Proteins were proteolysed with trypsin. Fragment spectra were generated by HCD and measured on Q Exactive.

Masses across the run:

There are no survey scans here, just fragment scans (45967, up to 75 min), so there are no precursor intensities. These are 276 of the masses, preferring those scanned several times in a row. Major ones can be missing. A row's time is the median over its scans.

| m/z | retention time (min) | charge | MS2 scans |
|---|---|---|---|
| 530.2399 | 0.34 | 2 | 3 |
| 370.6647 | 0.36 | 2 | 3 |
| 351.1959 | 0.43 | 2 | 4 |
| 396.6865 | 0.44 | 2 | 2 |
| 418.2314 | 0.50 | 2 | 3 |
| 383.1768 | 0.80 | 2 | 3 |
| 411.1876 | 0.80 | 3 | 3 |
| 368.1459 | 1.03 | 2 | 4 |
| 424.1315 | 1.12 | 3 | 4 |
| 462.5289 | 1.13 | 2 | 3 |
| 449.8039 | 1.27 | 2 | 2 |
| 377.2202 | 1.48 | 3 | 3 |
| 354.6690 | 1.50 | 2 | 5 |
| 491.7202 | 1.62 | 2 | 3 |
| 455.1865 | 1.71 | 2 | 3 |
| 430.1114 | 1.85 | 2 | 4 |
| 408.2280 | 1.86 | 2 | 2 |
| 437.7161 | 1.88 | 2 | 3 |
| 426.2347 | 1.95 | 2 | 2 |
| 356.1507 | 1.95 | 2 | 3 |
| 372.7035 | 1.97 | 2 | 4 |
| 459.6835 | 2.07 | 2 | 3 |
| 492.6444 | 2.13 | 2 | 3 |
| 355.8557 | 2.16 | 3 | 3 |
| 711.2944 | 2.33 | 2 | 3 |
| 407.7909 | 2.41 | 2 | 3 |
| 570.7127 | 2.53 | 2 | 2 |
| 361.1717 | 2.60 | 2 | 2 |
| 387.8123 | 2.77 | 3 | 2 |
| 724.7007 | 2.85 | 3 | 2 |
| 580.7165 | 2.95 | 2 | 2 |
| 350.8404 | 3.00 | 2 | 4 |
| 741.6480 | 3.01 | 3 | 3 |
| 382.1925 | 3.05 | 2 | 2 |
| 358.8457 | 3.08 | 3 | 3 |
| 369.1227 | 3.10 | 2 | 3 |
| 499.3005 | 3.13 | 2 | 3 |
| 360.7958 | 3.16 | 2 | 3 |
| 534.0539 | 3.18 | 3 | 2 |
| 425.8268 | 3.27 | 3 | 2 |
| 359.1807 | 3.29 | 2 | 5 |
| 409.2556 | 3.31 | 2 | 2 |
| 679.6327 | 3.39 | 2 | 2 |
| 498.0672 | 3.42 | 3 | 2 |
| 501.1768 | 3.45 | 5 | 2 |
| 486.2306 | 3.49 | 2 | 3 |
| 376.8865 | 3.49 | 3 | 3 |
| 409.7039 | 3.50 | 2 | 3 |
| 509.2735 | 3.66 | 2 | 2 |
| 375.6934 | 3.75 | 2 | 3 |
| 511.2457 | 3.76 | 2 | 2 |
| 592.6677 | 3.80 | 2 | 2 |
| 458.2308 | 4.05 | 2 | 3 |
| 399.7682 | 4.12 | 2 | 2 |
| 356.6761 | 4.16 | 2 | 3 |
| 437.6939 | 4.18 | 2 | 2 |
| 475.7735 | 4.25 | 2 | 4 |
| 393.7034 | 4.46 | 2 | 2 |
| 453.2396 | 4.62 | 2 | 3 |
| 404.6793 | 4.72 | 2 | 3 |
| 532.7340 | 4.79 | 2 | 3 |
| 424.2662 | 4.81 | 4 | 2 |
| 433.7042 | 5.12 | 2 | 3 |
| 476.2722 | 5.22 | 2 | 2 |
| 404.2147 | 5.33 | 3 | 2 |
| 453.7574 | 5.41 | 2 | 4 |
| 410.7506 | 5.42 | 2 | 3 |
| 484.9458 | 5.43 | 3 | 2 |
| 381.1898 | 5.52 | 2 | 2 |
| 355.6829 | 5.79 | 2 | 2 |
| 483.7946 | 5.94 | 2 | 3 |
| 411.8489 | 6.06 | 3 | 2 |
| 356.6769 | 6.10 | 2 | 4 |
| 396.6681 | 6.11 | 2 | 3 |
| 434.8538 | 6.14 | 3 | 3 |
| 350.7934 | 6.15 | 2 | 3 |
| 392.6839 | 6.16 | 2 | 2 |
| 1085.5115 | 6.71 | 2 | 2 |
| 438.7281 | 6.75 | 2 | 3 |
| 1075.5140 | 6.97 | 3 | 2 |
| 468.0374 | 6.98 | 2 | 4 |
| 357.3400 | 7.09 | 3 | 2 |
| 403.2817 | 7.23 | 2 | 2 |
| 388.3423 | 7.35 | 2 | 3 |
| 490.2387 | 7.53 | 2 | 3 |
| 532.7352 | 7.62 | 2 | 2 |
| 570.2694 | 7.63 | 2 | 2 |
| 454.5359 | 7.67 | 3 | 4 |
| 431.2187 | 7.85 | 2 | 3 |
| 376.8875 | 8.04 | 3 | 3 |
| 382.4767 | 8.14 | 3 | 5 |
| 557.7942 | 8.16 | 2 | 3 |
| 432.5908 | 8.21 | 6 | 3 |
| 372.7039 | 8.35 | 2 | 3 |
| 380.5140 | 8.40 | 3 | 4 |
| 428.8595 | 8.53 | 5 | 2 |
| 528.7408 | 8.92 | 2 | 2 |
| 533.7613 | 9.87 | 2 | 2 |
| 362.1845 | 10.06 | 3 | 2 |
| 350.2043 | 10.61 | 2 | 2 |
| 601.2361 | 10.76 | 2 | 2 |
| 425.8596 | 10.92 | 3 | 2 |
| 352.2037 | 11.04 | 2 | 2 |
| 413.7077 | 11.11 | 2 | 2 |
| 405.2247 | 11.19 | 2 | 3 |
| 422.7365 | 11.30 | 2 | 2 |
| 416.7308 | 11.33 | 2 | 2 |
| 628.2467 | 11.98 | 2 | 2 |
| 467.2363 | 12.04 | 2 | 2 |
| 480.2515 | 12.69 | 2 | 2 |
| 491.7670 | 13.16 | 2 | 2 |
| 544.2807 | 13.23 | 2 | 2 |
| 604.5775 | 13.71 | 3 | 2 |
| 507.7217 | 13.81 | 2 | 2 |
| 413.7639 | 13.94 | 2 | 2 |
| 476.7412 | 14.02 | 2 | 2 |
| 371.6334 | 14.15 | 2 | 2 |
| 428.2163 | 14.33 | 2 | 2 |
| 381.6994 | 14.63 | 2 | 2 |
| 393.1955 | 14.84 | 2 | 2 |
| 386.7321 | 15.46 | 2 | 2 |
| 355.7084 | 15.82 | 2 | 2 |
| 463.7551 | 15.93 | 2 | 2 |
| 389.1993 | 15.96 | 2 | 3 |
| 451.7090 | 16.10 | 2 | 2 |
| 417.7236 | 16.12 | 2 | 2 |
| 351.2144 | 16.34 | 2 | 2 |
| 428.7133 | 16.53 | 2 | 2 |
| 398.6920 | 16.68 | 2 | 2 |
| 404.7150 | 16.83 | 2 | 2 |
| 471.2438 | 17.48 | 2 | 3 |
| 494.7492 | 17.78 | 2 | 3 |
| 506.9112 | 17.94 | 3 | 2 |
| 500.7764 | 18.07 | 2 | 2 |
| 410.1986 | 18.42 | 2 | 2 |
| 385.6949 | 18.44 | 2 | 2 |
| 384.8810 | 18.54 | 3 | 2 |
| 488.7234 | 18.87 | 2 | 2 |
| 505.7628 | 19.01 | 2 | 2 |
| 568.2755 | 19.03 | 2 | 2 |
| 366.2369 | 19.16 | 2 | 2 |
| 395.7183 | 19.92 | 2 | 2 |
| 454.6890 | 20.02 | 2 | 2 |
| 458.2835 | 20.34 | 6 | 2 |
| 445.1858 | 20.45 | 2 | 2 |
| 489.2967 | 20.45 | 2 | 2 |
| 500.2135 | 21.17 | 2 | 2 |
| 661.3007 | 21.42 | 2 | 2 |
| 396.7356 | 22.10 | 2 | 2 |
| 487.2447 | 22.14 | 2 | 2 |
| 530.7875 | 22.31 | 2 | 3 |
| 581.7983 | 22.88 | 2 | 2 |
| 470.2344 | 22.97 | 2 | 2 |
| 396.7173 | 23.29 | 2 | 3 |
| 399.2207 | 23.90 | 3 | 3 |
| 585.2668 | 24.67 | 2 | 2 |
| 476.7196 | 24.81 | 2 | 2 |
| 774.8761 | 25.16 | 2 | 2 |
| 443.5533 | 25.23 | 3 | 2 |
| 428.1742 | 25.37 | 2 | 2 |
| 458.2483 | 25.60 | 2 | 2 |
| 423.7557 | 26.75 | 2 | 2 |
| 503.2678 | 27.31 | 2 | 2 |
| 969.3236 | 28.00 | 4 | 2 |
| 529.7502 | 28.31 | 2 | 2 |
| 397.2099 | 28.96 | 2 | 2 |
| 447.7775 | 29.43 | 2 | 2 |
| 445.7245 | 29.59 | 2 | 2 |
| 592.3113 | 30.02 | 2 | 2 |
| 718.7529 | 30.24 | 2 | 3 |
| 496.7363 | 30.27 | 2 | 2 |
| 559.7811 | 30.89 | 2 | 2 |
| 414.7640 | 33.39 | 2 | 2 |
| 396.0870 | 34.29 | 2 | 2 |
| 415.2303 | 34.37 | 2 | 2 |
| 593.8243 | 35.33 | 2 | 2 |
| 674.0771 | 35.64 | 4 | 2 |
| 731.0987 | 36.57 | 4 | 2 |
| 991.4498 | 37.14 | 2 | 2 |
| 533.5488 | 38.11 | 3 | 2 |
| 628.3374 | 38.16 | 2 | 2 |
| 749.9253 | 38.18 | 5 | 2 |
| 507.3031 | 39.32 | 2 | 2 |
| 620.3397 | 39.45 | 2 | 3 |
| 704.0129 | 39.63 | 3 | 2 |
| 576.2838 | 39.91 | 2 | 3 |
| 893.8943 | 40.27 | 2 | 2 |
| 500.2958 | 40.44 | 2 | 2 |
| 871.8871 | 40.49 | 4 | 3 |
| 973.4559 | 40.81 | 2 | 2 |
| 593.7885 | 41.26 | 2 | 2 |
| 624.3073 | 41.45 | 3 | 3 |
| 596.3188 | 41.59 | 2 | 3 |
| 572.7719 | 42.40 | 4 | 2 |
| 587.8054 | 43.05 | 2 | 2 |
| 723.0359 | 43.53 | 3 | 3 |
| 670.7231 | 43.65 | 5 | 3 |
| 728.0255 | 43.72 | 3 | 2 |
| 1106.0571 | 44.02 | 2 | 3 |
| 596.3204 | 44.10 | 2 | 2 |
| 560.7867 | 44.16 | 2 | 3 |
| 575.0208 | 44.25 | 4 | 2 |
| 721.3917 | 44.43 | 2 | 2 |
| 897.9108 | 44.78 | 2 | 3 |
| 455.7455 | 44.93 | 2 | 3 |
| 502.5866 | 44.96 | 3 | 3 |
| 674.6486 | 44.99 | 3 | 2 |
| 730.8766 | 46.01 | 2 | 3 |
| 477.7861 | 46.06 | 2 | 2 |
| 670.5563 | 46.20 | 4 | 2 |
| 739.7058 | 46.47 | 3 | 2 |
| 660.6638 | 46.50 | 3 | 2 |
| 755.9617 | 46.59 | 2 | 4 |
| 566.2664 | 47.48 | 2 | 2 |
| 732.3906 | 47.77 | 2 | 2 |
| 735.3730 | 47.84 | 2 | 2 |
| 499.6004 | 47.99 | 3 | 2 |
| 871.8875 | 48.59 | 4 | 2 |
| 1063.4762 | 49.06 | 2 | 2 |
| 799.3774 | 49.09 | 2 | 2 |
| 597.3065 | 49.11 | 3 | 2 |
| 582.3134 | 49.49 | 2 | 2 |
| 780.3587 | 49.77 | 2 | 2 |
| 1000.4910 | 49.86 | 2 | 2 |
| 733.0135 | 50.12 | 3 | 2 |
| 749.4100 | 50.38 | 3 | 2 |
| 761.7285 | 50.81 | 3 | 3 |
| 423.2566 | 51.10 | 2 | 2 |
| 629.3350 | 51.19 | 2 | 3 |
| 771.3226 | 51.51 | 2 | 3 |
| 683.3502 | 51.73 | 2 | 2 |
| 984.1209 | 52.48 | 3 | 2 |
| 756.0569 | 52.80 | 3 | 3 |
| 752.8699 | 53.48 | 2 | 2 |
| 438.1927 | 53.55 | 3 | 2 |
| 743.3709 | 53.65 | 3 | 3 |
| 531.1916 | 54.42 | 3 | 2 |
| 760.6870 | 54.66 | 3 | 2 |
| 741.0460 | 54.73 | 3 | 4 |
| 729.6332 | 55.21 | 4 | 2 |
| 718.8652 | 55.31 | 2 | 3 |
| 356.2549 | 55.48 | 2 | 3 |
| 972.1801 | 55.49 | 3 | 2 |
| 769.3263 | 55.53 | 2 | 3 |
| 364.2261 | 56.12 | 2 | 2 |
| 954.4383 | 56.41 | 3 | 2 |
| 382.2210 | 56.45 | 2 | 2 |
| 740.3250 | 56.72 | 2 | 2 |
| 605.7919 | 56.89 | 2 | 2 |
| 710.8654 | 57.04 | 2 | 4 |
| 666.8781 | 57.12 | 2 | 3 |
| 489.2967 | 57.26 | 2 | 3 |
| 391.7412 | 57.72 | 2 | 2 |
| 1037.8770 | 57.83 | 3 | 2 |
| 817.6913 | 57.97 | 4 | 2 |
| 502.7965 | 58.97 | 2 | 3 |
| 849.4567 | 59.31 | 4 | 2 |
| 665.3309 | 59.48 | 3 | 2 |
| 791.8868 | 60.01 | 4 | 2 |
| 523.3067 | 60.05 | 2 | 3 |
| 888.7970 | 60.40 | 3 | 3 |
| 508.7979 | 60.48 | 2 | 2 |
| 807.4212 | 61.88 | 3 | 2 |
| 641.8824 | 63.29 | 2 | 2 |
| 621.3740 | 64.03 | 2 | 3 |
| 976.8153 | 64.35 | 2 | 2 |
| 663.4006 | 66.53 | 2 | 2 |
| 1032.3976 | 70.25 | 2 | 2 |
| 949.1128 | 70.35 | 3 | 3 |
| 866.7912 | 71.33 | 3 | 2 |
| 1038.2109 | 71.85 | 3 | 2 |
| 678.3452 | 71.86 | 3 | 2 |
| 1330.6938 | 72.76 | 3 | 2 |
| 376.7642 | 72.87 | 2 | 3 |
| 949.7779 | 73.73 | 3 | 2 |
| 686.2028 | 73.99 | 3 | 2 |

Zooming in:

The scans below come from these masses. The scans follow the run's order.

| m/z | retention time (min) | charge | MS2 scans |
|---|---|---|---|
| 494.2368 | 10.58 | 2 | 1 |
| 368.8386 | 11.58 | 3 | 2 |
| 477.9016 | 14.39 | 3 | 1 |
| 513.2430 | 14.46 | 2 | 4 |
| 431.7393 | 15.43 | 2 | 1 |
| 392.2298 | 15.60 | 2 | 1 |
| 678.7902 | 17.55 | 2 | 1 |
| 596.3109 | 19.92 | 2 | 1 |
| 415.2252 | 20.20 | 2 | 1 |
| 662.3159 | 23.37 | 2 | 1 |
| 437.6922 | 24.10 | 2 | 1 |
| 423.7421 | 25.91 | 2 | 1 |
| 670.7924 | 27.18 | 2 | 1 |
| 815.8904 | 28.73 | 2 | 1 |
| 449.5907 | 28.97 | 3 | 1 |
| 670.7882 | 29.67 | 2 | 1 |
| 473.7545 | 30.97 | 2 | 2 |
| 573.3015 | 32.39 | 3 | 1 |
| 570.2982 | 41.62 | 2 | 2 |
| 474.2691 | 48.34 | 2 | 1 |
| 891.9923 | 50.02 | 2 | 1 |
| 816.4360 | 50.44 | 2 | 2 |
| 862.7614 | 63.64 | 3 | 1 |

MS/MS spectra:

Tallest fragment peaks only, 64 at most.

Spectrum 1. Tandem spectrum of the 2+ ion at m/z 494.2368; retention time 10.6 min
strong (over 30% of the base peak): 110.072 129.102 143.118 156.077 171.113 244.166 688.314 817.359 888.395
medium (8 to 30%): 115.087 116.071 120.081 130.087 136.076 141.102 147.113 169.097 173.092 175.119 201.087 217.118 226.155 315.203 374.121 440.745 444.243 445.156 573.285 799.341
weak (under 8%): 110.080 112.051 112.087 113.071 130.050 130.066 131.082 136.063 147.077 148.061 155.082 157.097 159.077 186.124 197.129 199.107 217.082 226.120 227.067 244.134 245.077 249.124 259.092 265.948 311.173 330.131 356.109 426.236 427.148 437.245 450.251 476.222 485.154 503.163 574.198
ID: VAEDEEAPK, probability 99%
Peak assignments: y1-H2O = 129.10; y1-NH3 = 130.09; AP-CO internal = 141.10; a2 = 143.12; y1 = 147.11; AP internal = 169.10; b2 = 171.11; AE-CO internal = 173.09; AE internal = 201.09; ED-CO internal = 217.08; y2-H2O = 226.16; ED-H2O internal = 227.07; y2 = 244.17; ED internal = 245.08; EE internal = 259.09; y3 = 315.20; EEA internal = 330.13; EDE-H2O internal = 356.11; EDE internal = 374.12; y4-H2O = 426.24; y4 = 444.24; AEDE internal = 445.16; EDEE internal = 503.16; y5 = 573.29; y6 = 688.31; y7-H2O = 799.34; y7 = 817.36; y8 = 888.40

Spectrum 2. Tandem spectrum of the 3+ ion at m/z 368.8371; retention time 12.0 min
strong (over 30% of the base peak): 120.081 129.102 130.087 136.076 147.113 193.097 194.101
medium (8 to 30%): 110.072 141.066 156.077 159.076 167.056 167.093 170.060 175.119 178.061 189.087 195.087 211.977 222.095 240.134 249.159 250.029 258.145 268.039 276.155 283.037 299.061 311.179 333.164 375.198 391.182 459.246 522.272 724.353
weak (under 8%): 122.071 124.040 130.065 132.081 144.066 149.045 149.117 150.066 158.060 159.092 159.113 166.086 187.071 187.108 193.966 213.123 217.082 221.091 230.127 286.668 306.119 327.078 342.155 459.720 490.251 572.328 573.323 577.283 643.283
ID: GEGHFSVDEK, probability 99%
Peak assignments: imm(H) = 110.07; imm(F) = 120.08; y1-H2O = 129.10; y1-NH3 = 130.09; y1 = 147.11; a2 = 159.08; b2 = 187.07; y2-H2O = 258.15; y2 = 276.16; GHF internal = 342.16; y3 = 391.18; y8++ = 459.72; y4 = 490.25; y5 = 577.28; y6 = 724.35

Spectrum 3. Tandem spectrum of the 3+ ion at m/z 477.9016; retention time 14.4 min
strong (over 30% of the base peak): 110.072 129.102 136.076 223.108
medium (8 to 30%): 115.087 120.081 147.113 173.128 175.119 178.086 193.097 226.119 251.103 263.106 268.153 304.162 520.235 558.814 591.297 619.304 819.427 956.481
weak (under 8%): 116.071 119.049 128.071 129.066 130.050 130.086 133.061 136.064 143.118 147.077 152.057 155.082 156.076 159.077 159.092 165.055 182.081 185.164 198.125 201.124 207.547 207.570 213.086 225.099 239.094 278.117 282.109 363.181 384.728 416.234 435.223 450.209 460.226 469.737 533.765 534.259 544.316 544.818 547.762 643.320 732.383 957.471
ID: SYPQHSIVSEER, probability 99%
Peak assignments: imm(H) = 110.07; imm(Y) = 136.08; SI-CO internal = 173.13; y1 = 175.12; PQ-CO internal = 198.13; SI internal = 201.12; a2 = 223.11; HS internal = 225.10; PQ internal = 226.12; b2 = 251.10; y2 = 304.16; PQH internal = 363.18; PQHS internal = 450.21; y8-H2O++ = 469.74; y4 = 520.24; y9-H2O++ = 533.77; y9-NH3++ = 534.26; y10++ = 591.30; y5 = 619.30; y6 = 732.38; y7 = 819.43; y8 = 956.48

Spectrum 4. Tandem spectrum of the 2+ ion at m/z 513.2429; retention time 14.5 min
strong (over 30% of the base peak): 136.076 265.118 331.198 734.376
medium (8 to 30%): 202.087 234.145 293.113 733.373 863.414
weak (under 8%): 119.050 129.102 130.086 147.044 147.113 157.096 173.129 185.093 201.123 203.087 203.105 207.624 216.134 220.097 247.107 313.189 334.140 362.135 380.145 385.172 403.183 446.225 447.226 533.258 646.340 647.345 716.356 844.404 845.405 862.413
ID: YESLSDPSK, probability 99%
Peak assignments: y1-H2O = 129.10; y1-NH3 = 130.09; imm(Y) = 136.08; y1 = 147.11; PS-CO internal = 157.10; SL-CO internal = 173.13; PS internal = 185.09; SL internal = 201.12; y2-H2O = 216.13; y2 = 234.15; a2 = 265.12; b2 = 293.11; y3-H2O = 313.19; y3 = 331.20; b3-H2O = 362.14; b3 = 380.15; SLSD internal = 403.18; y4 = 446.23; y5 = 533.26; y6 = 646.34; y7 = 733.37; y8-H2O = 844.40; y8 = 862.41

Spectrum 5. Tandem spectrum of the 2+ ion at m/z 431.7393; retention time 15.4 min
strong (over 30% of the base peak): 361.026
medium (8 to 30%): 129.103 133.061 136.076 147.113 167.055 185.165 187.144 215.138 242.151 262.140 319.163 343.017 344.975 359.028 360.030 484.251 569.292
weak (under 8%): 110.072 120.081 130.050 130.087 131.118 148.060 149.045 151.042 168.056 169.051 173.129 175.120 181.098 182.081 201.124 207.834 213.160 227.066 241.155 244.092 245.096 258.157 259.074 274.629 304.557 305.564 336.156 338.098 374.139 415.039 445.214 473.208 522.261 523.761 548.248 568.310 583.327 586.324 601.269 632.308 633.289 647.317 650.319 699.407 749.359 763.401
ID: VLQM[+15.9949]LDK, probability 99%
Peak assignments: y1-H2O = 129.10; y1-NH3 = 130.09; y1 = 147.11; a2 = 185.17; b2 = 213.16; y2 = 262.14; y4 = 522.26; b5-H2O = 583.33; y5-H2O = 632.31; y5-NH3 = 633.29; y5 = 650.32; y6-CH4SO = 699.41; y6 = 763.40

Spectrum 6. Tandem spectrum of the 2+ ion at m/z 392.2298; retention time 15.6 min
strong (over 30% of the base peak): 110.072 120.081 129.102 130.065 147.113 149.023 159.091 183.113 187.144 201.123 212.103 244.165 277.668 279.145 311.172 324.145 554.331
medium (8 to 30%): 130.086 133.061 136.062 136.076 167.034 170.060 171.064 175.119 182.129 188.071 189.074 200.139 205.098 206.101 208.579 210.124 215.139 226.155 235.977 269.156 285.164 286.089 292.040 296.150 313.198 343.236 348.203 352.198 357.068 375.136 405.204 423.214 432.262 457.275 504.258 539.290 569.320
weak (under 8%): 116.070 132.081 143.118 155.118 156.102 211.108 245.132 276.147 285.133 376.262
ID: EVPNVPK with an M+1 precursor, probability 90%
Peak assignments: y1-H2O = 129.10; y1-NH3 = 130.09; y1 = 147.11; a2 = 201.12; b2-H2O = 211.11; y2-H2O = 226.16; y2 = 244.17; y5-NH3++ = 269.16; y5++ = 277.67; VPN internal = 311.17; y3 = 343.24; y4 = 457.28; b5 = 539.29; y5 = 554.33

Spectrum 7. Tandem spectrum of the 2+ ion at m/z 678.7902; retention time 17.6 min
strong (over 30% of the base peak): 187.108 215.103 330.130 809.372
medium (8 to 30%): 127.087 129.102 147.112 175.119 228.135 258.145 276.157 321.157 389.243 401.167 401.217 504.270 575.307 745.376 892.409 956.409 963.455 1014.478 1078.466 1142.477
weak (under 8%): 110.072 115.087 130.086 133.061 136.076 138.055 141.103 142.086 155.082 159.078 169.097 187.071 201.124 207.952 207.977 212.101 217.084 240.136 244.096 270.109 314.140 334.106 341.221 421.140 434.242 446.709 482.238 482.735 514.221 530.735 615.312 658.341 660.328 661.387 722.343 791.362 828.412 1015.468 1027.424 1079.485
ID: DVDAM[+15.9949]SM[+15.9949]ADIEK, probability 99%
Peak assignments: y1-H2O = 129.10; y1-NH3 = 130.09; y1 = 147.11; DA-CO internal = 159.08; DA internal = 187.07; a2 = 187.11; b2 = 215.10; y2-H2O = 258.15; y2 = 276.16; b3 = 330.13; DAM[+15.9949] internal = 334.11; y3 = 389.24; b4 = 401.17; DAM[+15.9949]S internal = 421.14; y4 = 504.27; y9++ = 514.22; y5 = 575.31; y6-CH4SO = 658.34; y6 = 722.34; y7-CH4SO = 745.38; y7-H2O = 791.36; y7 = 809.37; y8-CH4SO = 892.41; y8 = 956.41; y9 = 1027.42; y10 = 1142.48

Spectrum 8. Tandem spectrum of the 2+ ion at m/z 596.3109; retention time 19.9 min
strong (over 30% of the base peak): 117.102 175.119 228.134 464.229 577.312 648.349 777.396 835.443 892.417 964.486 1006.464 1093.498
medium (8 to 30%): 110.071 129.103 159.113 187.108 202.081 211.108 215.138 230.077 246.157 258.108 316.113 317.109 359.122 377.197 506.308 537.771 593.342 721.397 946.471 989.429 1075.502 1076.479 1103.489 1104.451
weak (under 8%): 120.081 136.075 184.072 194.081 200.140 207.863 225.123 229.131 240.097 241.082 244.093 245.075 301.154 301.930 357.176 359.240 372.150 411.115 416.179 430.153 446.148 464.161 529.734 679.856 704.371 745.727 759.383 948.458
ID: VQENQSFIAR, probability 99%
Peak assignments: imm(F) = 120.08; y1 = 175.12; a2 = 200.14; b2-NH3 = 211.11; b2 = 228.13; y2-NH3 = 229.13; y2 = 246.16; b3 = 357.18; y3 = 359.24; QEN internal = 372.15; y4 = 506.31; y9-H2O++ = 537.77; y5 = 593.34; y6-NH3 = 704.37; y6 = 721.40; y7 = 835.44; b8 = 946.47; y8 = 964.49
Likely co-fragmented peptide: VSNDEAISMAR (2+), giving b2 = 187.11; y3 = 377.20; b4 = 416.18; y4 = 464.23; y5 = 577.31; y6 = 648.35; y7 = 777.40; y8 = 892.42; y9 = 1006.46; y10 = 1093.50

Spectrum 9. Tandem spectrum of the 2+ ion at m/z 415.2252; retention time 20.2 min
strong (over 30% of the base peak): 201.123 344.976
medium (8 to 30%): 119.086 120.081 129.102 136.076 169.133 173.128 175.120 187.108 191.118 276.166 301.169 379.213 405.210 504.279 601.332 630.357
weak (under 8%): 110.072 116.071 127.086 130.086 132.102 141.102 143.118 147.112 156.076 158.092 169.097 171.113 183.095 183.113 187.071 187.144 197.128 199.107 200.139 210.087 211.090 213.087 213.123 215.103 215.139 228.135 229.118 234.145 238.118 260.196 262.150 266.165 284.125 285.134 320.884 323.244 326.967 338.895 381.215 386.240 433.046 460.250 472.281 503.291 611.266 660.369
ID: DLPVETR, probability 95%
Peak assignments: y1-NH3 = 158.09; y1 = 175.12; a2 = 201.12; b2 = 229.12; y2 = 276.17; y5++ = 301.17; y3 = 405.21; y4 = 504.28; y5 = 601.33

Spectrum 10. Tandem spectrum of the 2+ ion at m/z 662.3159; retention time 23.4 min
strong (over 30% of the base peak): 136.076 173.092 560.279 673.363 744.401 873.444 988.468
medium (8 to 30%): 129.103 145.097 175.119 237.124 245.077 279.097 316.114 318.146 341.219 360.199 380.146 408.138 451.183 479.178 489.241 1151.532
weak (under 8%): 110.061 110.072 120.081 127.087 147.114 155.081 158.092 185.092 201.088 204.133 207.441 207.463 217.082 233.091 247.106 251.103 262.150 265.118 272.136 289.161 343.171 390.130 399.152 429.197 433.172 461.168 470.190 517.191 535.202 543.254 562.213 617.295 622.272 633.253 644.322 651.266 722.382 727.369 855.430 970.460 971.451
ID: ATYDEAIAEANR, probability 99%
Peak assignments: imm(Y) = 136.08; a2 = 145.10; b2-H2O = 155.08; y1-NH3 = 158.09; b2 = 173.09; y1 = 175.12; EA internal = 201.09; DE-CO internal = 217.08; TY-CO internal = 237.12; DE internal = 245.08; TY-H2O internal = 247.11; YD-CO internal = 251.10; TY internal = 265.12; y2-NH3 = 272.14; YD internal = 279.10; y2 = 289.16; DEA internal = 316.11; b3-H2O = 318.15; y3-NH3 = 343.17; y3 = 360.20; TYD internal = 380.15; YDE-H2O internal = 390.13; YDE internal = 408.14; DEAI internal = 429.20; b4-H2O = 433.17; b4 = 451.18; YDEA internal = 479.18; y4 = 489.24; y5-NH3 = 543.25; y5 = 560.28; b5-H2O = 562.21; b6-H2O = 633.25; b6 = 651.27; y6 = 673.36; y7-NH3 = 727.37; y7 = 744.40; y8-H2O = 855.43; y8 = 873.44; y9-H2O = 970.46; y9-NH3 = 971.45; y9 = 988.47; y10 = 1151.53

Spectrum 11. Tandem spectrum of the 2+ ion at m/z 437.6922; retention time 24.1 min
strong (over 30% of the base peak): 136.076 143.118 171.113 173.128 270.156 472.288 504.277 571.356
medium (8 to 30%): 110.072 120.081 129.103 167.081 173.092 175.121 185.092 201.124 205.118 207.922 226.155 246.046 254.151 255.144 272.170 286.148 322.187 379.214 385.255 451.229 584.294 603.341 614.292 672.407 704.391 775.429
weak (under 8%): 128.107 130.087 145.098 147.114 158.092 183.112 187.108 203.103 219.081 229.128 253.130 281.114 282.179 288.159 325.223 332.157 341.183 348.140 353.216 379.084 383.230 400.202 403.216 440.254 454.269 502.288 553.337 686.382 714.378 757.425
ID: no confident match

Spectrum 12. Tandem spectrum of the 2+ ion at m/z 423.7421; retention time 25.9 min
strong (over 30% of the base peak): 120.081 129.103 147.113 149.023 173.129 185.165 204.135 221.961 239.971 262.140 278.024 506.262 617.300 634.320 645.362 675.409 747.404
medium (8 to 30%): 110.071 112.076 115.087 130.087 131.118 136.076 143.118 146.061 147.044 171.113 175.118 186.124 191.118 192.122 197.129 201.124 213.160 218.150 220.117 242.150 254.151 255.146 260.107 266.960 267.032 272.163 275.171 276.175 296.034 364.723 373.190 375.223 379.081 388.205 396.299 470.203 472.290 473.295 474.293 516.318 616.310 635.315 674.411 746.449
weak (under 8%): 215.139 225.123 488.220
Compared with scan 5, this peptide measures about 15.99 Da lighter. The peaks in common include that scan's b2, y1 and y2. Shifted by that mass: that scan's y4 to 506.26, y5 to 634.32, y6 to 747.40.
ID: VLQMLDK, probability 99%
Peak assignments: y1-H2O = 129.10; y1-NH3 = 130.09; y1 = 147.11; a2 = 185.17; b2 = 213.16; y2 = 262.14; LQM internal = 373.19; y3 = 375.22; y4 = 506.26; y5-H2O = 616.31; y5-NH3 = 617.30; y5 = 634.32; y6 = 747.40

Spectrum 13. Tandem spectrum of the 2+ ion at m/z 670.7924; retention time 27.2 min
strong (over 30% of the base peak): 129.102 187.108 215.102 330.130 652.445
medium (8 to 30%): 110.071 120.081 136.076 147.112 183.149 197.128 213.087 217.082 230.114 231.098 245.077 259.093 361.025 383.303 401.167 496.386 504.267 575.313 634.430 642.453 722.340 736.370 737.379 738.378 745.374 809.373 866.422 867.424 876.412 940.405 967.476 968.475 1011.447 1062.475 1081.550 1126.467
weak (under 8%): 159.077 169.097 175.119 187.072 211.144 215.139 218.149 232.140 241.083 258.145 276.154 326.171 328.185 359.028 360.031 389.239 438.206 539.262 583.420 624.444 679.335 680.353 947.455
Compared with scan 7, the neutral mass is about 16.00 Da lighter. Recurring here: scan 7's b4, y1, y2, y3, y4, y5, y6 and y7. Shifted by that mass: that scan's y8 to 940.41, y9 to 1011.45, y10 to 1126.47.
ID: DVDAMSM[+15.9949]ADIEK, probability 99%
Peak assignments: y1-H2O = 129.10; y1 = 147.11; a2 = 187.11; b2 = 215.10; y2-H2O = 258.15; y2 = 276.15; b3 = 330.13; y3 = 389.24; b4 = 401.17; y4 = 504.27; y5 = 575.31; y6 = 722.34; y7-CH4SO = 745.37; y7 = 809.37; y8-CH4SO = 876.41; y8 = 940.41; y9-CH4SO = 947.46; y9 = 1011.45; y10-CH4SO = 1062.48; y10 = 1126.47

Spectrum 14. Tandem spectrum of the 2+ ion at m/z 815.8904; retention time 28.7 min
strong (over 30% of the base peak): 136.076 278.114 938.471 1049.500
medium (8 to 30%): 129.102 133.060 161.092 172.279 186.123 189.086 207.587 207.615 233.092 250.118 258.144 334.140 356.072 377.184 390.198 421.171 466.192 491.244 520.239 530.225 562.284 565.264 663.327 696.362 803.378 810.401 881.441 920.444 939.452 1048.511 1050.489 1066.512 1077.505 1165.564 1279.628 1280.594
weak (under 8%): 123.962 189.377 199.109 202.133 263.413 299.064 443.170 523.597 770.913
ID: STYNVQGAFTATNEK, probability 99%
Peak assignments: y1-H2O = 129.10; imm(Y) = 136.08; a2 = 161.09; b2 = 189.09; YN-CO internal = 250.12; y2-H2O = 258.14; YN internal = 278.11; b3-H2O = 334.14; YNV internal = 377.18; y3 = 390.20; b4 = 466.19; y4 = 491.24; y5 = 562.28; b5 = 565.26; y6 = 663.33; b8-H2O = 803.38; y7 = 810.40; y8 = 881.44; y9-H2O = 920.44; y9 = 938.47; y10-H2O = 1048.51; y10-NH3 = 1049.50; y10 = 1066.51; y11 = 1165.56; y12 = 1279.63

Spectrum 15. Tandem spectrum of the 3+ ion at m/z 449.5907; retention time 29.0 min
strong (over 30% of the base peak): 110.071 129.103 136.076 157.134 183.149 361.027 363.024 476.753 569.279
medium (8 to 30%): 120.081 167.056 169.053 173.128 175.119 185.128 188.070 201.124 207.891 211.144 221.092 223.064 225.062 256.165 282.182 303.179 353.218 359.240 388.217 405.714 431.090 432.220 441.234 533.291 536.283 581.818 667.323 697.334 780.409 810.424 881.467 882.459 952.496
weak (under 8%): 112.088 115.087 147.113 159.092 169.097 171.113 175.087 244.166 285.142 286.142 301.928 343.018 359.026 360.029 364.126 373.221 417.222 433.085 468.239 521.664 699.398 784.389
ID: IAPLAALQHEQR, probability 99%
Peak assignments: imm(H) = 110.07; imm(R-NH3) = 112.09; a2 = 157.13; y1 = 175.12; b2 = 185.13; LAA internal = 256.17; b3 = 282.18; y4++ = 285.14; y2 = 303.18; APLA internal = 353.22; y10+++ = 388.22; y6++ = 405.71; y3 = 432.22; y7++ = 441.23; y8-NH3++ = 468.24; y8++ = 476.75; y9++ = 533.29; y4 = 569.28; y10++ = 581.82; y5 = 697.33; y6 = 810.42; y7 = 881.47; y8 = 952.50

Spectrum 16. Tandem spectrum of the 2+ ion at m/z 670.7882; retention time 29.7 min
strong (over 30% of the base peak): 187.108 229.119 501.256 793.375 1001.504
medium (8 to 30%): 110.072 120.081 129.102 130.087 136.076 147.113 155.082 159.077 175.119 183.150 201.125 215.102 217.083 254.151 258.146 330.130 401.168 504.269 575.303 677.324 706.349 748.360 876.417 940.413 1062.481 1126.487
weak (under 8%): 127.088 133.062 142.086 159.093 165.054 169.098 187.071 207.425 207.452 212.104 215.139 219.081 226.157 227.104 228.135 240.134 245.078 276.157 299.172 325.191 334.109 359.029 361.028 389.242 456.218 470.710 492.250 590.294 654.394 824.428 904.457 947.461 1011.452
The same precursor as scan 13, but 2 min later. A modification may sit on another residue here, which would move the fragments between the two sites. The peaks in common include that scan's y1, y2, y3, y4, y5, y8, y9 and y10.
ID: DVDAM[+15.9949]SMADIEK, probability 99%
Peak assignments: y1-H2O = 129.10; y1-NH3 = 130.09; y1 = 147.11; a2 = 187.11; b2 = 215.10; y2-H2O = 258.15; y2 = 276.16; b3 = 330.13; DAM[+15.9949] internal = 334.11; y3 = 389.24; b4 = 401.17; y8++ = 470.71; y4 = 504.27; y5 = 575.30; y6 = 706.35; y7 = 793.38; y8-CH4SO = 876.42; y8 = 940.41; y9 = 1011.45; y10-CH4SO = 1062.48; y10 = 1126.49

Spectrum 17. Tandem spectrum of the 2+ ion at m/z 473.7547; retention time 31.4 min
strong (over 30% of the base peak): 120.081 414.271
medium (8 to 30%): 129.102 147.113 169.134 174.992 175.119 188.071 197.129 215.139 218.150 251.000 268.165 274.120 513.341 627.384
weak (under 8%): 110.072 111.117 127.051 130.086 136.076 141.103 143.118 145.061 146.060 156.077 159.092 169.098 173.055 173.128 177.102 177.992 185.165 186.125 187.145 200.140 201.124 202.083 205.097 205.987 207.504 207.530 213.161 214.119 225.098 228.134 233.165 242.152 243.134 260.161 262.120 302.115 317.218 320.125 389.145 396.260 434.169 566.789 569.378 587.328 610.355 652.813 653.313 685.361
ID: DGFNVPVAK, probability 99%
Peak assignments: imm(F) = 120.08; y1-H2O = 129.10; y1-NH3 = 130.09; a2 = 145.06; y1 = 147.11; VP-CO internal = 169.13; b2 = 173.06; GF-CO internal = 177.10; NV-CO internal = 186.13; VP internal = 197.13; y2-H2O = 200.14; y2-NH3 = 201.12; GF internal = 205.10; NV internal = 214.12; y2 = 218.15; FN internal = 262.12; PVA internal = 268.17; b3-H2O = 302.12; y3 = 317.22; b3 = 320.13; y4-H2O = 396.26; y4 = 414.27; b4 = 434.17; y5 = 513.34; y6-NH3 = 610.36; y6 = 627.38

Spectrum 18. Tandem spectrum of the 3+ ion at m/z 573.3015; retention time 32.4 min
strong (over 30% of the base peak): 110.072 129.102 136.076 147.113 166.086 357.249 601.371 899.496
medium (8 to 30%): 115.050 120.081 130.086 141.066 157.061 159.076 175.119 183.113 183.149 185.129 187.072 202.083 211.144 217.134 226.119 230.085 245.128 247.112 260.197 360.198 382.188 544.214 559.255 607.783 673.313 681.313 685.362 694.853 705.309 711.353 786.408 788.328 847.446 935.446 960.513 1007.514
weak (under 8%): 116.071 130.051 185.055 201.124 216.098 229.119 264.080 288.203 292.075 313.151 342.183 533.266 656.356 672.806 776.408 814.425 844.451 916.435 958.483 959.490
ID: SNKPFHYQDPFPLK, probability 90%
Peak assignments: imm(H) = 110.07; imm(F) = 120.08; y1-H2O = 129.10; y1-NH3 = 130.09; imm(Y) = 136.08; y1 = 147.11; b2-NH3 = 185.06; b2 = 202.08; y2 = 260.20; b3-NH3 = 313.15; PFP internal = 342.18; y3 = 357.25; PFH internal = 382.19; HYQD internal = 544.21; b9++ = 559.26; y5 = 601.37; b10++ = 607.78; b11-NH3++ = 672.81; PFHYQ internal = 673.31; b11++ = 681.31; y11++ = 694.85; b6 = 711.35; y7 = 844.45; y8 = 1007.51

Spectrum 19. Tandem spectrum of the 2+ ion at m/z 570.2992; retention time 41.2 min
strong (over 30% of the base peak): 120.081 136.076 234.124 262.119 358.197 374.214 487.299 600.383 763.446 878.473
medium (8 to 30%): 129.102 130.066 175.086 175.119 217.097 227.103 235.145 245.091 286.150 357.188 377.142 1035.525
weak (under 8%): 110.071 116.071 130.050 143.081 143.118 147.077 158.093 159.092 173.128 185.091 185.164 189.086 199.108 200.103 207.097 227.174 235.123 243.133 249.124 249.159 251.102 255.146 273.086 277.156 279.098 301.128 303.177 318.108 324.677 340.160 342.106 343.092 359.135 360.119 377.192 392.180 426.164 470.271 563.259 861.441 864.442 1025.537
ID: NFDYLLAQR, probability 99%
Peak assignments: imm(F) = 120.08; imm(Y) = 136.08; y1-NH3 = 158.09; y1 = 175.12; AQ internal = 200.10; LL internal = 227.17; a2 = 234.12; b2-NH3 = 245.09; YL-CO internal = 249.16; DY-CO internal = 251.10; b2 = 262.12; YL internal = 277.16; DY internal = 279.10; y2-NH3 = 286.15; y2 = 303.18; y3-NH3 = 357.19; b3-H2O = 359.14; b3-NH3 = 360.12; y3 = 374.21; b3 = 377.14; DYL internal = 392.18; FDY internal = 426.16; y4-NH3 = 470.27; y4 = 487.30; y5 = 600.38; y6 = 763.45; y7-NH3 = 861.44; y7 = 878.47; y8 = 1025.54

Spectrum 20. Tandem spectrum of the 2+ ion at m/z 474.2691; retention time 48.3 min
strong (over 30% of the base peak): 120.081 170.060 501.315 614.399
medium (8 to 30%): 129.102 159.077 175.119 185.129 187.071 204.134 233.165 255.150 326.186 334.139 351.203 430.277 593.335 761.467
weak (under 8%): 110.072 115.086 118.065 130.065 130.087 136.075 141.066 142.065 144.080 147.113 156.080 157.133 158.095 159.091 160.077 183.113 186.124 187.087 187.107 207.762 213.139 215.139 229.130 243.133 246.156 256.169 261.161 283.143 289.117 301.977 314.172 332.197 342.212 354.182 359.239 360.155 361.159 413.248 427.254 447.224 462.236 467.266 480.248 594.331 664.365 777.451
ID: DAFLAALAR, probability 99%
Peak assignments: imm(F) = 120.08; LA-CO internal = 157.13; y1-NH3 = 158.10; a2 = 159.08; y1 = 175.12; LA internal = 185.13; b2 = 187.07; y2-NH3 = 229.13; FL-CO internal = 233.17; y2 = 246.16; FL internal = 261.16; AFL internal = 332.20; b3 = 334.14; y3-NH3 = 342.21; y3 = 359.24; y4-NH3 = 413.25; y4 = 430.28; b4 = 447.22; y5 = 501.32; y6 = 614.40; y7 = 761.47

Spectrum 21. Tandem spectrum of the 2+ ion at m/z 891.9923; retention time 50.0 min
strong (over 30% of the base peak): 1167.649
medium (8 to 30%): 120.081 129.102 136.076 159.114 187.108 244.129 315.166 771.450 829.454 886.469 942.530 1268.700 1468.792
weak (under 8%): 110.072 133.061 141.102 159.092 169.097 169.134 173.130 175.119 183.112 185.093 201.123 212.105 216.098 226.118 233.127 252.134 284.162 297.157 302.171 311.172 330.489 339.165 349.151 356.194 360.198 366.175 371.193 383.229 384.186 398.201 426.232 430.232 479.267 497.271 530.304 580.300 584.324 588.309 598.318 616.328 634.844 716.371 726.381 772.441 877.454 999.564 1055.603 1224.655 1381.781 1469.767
ID: SVGASLTPALDQINQIR, probability 99%
Peak assignments: a2 = 159.11; b2-H2O = 169.10; SL-CO internal = 173.13; y1 = 175.12; SL-H2O internal = 183.11; b2 = 187.11; SL internal = 201.12; GAS internal = 216.10; b3-H2O = 226.12; b3 = 244.13; SLT-H2O internal = 284.16; b4-H2O = 297.16; SLT internal = 302.17; b4 = 315.17; QIN internal = 356.19; LTPA internal = 383.23; b5-H2O = 384.19; b6-H2O = 497.27; y4 = 530.30; y10++ = 584.32; b7-H2O = 598.32; b7 = 616.33; y11++ = 634.84; y6 = 771.45; y7 = 886.47; y8 = 999.56; y10 = 1167.65; y11 = 1268.70; y12 = 1381.78; y13 = 1468.79

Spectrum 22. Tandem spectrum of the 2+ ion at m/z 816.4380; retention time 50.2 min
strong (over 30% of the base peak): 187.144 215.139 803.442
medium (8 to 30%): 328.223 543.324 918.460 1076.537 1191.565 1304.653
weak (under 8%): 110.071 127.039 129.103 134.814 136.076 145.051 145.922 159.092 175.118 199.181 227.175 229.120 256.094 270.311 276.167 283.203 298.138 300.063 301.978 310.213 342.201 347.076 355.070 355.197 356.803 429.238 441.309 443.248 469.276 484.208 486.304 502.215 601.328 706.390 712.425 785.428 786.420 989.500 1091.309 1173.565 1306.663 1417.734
ID: TLILDSADPYGPLTR, probability 99%
Peak assignments: imm(Y) = 136.08; y1 = 175.12; a2 = 187.14; LI-CO internal = 199.18; b2 = 215.14; LI internal = 227.18; LD internal = 229.12; y2 = 276.17; b3-H2O = 310.21; b3 = 328.22; ILD internal = 342.20; ILDS internal = 429.24; b4 = 441.31; y4-NH3 = 469.28; y4 = 486.30; y5 = 543.32; y6 = 706.39; y7-H2O = 785.43; y7-NH3 = 786.42; y7 = 803.44; y8 = 918.46; y9 = 989.50; y10 = 1076.54; y11-H2O = 1173.57; y11 = 1191.57; y12 = 1304.65; y13 = 1417.73

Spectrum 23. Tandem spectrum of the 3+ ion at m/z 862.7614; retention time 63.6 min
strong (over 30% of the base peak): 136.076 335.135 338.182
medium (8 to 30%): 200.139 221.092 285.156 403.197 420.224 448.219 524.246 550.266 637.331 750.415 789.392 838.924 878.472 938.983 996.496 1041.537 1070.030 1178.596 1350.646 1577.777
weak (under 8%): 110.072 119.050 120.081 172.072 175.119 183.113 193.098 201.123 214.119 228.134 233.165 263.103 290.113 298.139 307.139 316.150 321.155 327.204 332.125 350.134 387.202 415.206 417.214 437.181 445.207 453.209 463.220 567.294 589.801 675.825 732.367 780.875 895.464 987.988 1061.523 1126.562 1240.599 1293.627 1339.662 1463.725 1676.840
ID: YGNLFDSLVNLGDHYQLLADYR, probability 99%
Peak assignments: imm(H) = 110.07; imm(F) = 120.08; imm(Y) = 136.08; GN internal = 172.07; y1 = 175.12; SL-H2O internal = 183.11; a2 = 193.10; NL-CO internal = 200.14; SL internal = 201.12; VN internal = 214.12; b2 = 221.09; NL internal = 228.13; FD internal = 263.10; GNL internal = 285.16; DSL-H2O internal = 298.14; a3 = 307.14; DSL internal = 316.15; y2-NH3 = 321.16; LVN internal = 327.20; FDS-H2O internal = 332.13; b3 = 335.14; y2 = 338.18; FDS internal = 350.13; a4 = 420.22; b4 = 448.22; y3 = 453.21; LFDS internal = 463.22; y4 = 524.25; y9++ = 589.80; y5 = 637.33; y11++ = 675.83; y12++ = 732.37; y6 = 750.42; y13-NH3++ = 780.88; y13++ = 789.39; y14++ = 838.92; y7 = 878.47; y15++ = 895.46; y16++ = 938.98; y17-NH3++ = 987.99; y17++ = 996.50; y8 = 1041.54; y18-NH3++ = 1061.52; y18++ = 1070.03; y19++ = 1126.56; y9 = 1178.60; precursor++ = 1293.63; y11 = 1350.65; y12 = 1463.73; y13 = 1577.78; y14 = 1676.84

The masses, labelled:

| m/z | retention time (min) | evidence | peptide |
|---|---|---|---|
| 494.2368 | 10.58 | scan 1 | VAEDEEAPK |
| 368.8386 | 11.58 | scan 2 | GEGHFSVDEK |
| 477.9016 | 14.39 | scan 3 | SYPQHSIVSEER |
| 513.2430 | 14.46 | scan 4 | YESLSDPSK |
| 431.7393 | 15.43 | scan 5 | VLQM[+15.9949]LDK |
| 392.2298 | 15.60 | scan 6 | EVPNVPK with an M+1 precursor |
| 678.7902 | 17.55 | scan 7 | DVDAM[+15.9949]SM[+15.9949]ADIEK |
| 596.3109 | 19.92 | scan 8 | VQENQSFIAR |
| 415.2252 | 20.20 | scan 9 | DLPVETR |
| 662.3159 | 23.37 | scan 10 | ATYDEAIAEANR |
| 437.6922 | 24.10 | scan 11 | not assigned |
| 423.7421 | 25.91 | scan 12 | VLQMLDK |
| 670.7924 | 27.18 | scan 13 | DVDAMSM[+15.9949]ADIEK |
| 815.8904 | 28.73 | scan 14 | STYNVQGAFTATNEK |
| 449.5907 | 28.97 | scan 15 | IAPLAALQHEQR |
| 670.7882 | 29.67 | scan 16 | DVDAM[+15.9949]SMADIEK |
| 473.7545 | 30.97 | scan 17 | DGFNVPVAK |
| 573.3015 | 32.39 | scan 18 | SNKPFHYQDPFPLK |
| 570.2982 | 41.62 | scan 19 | NFDYLLAQR |
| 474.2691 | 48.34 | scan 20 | DAFLAALAR |
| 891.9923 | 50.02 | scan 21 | SVGASLTPALDQINQIR |
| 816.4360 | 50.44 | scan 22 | TLILDSADPYGPLTR |
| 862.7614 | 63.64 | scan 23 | YGNLFDSLVNLGDHYQLLADYR |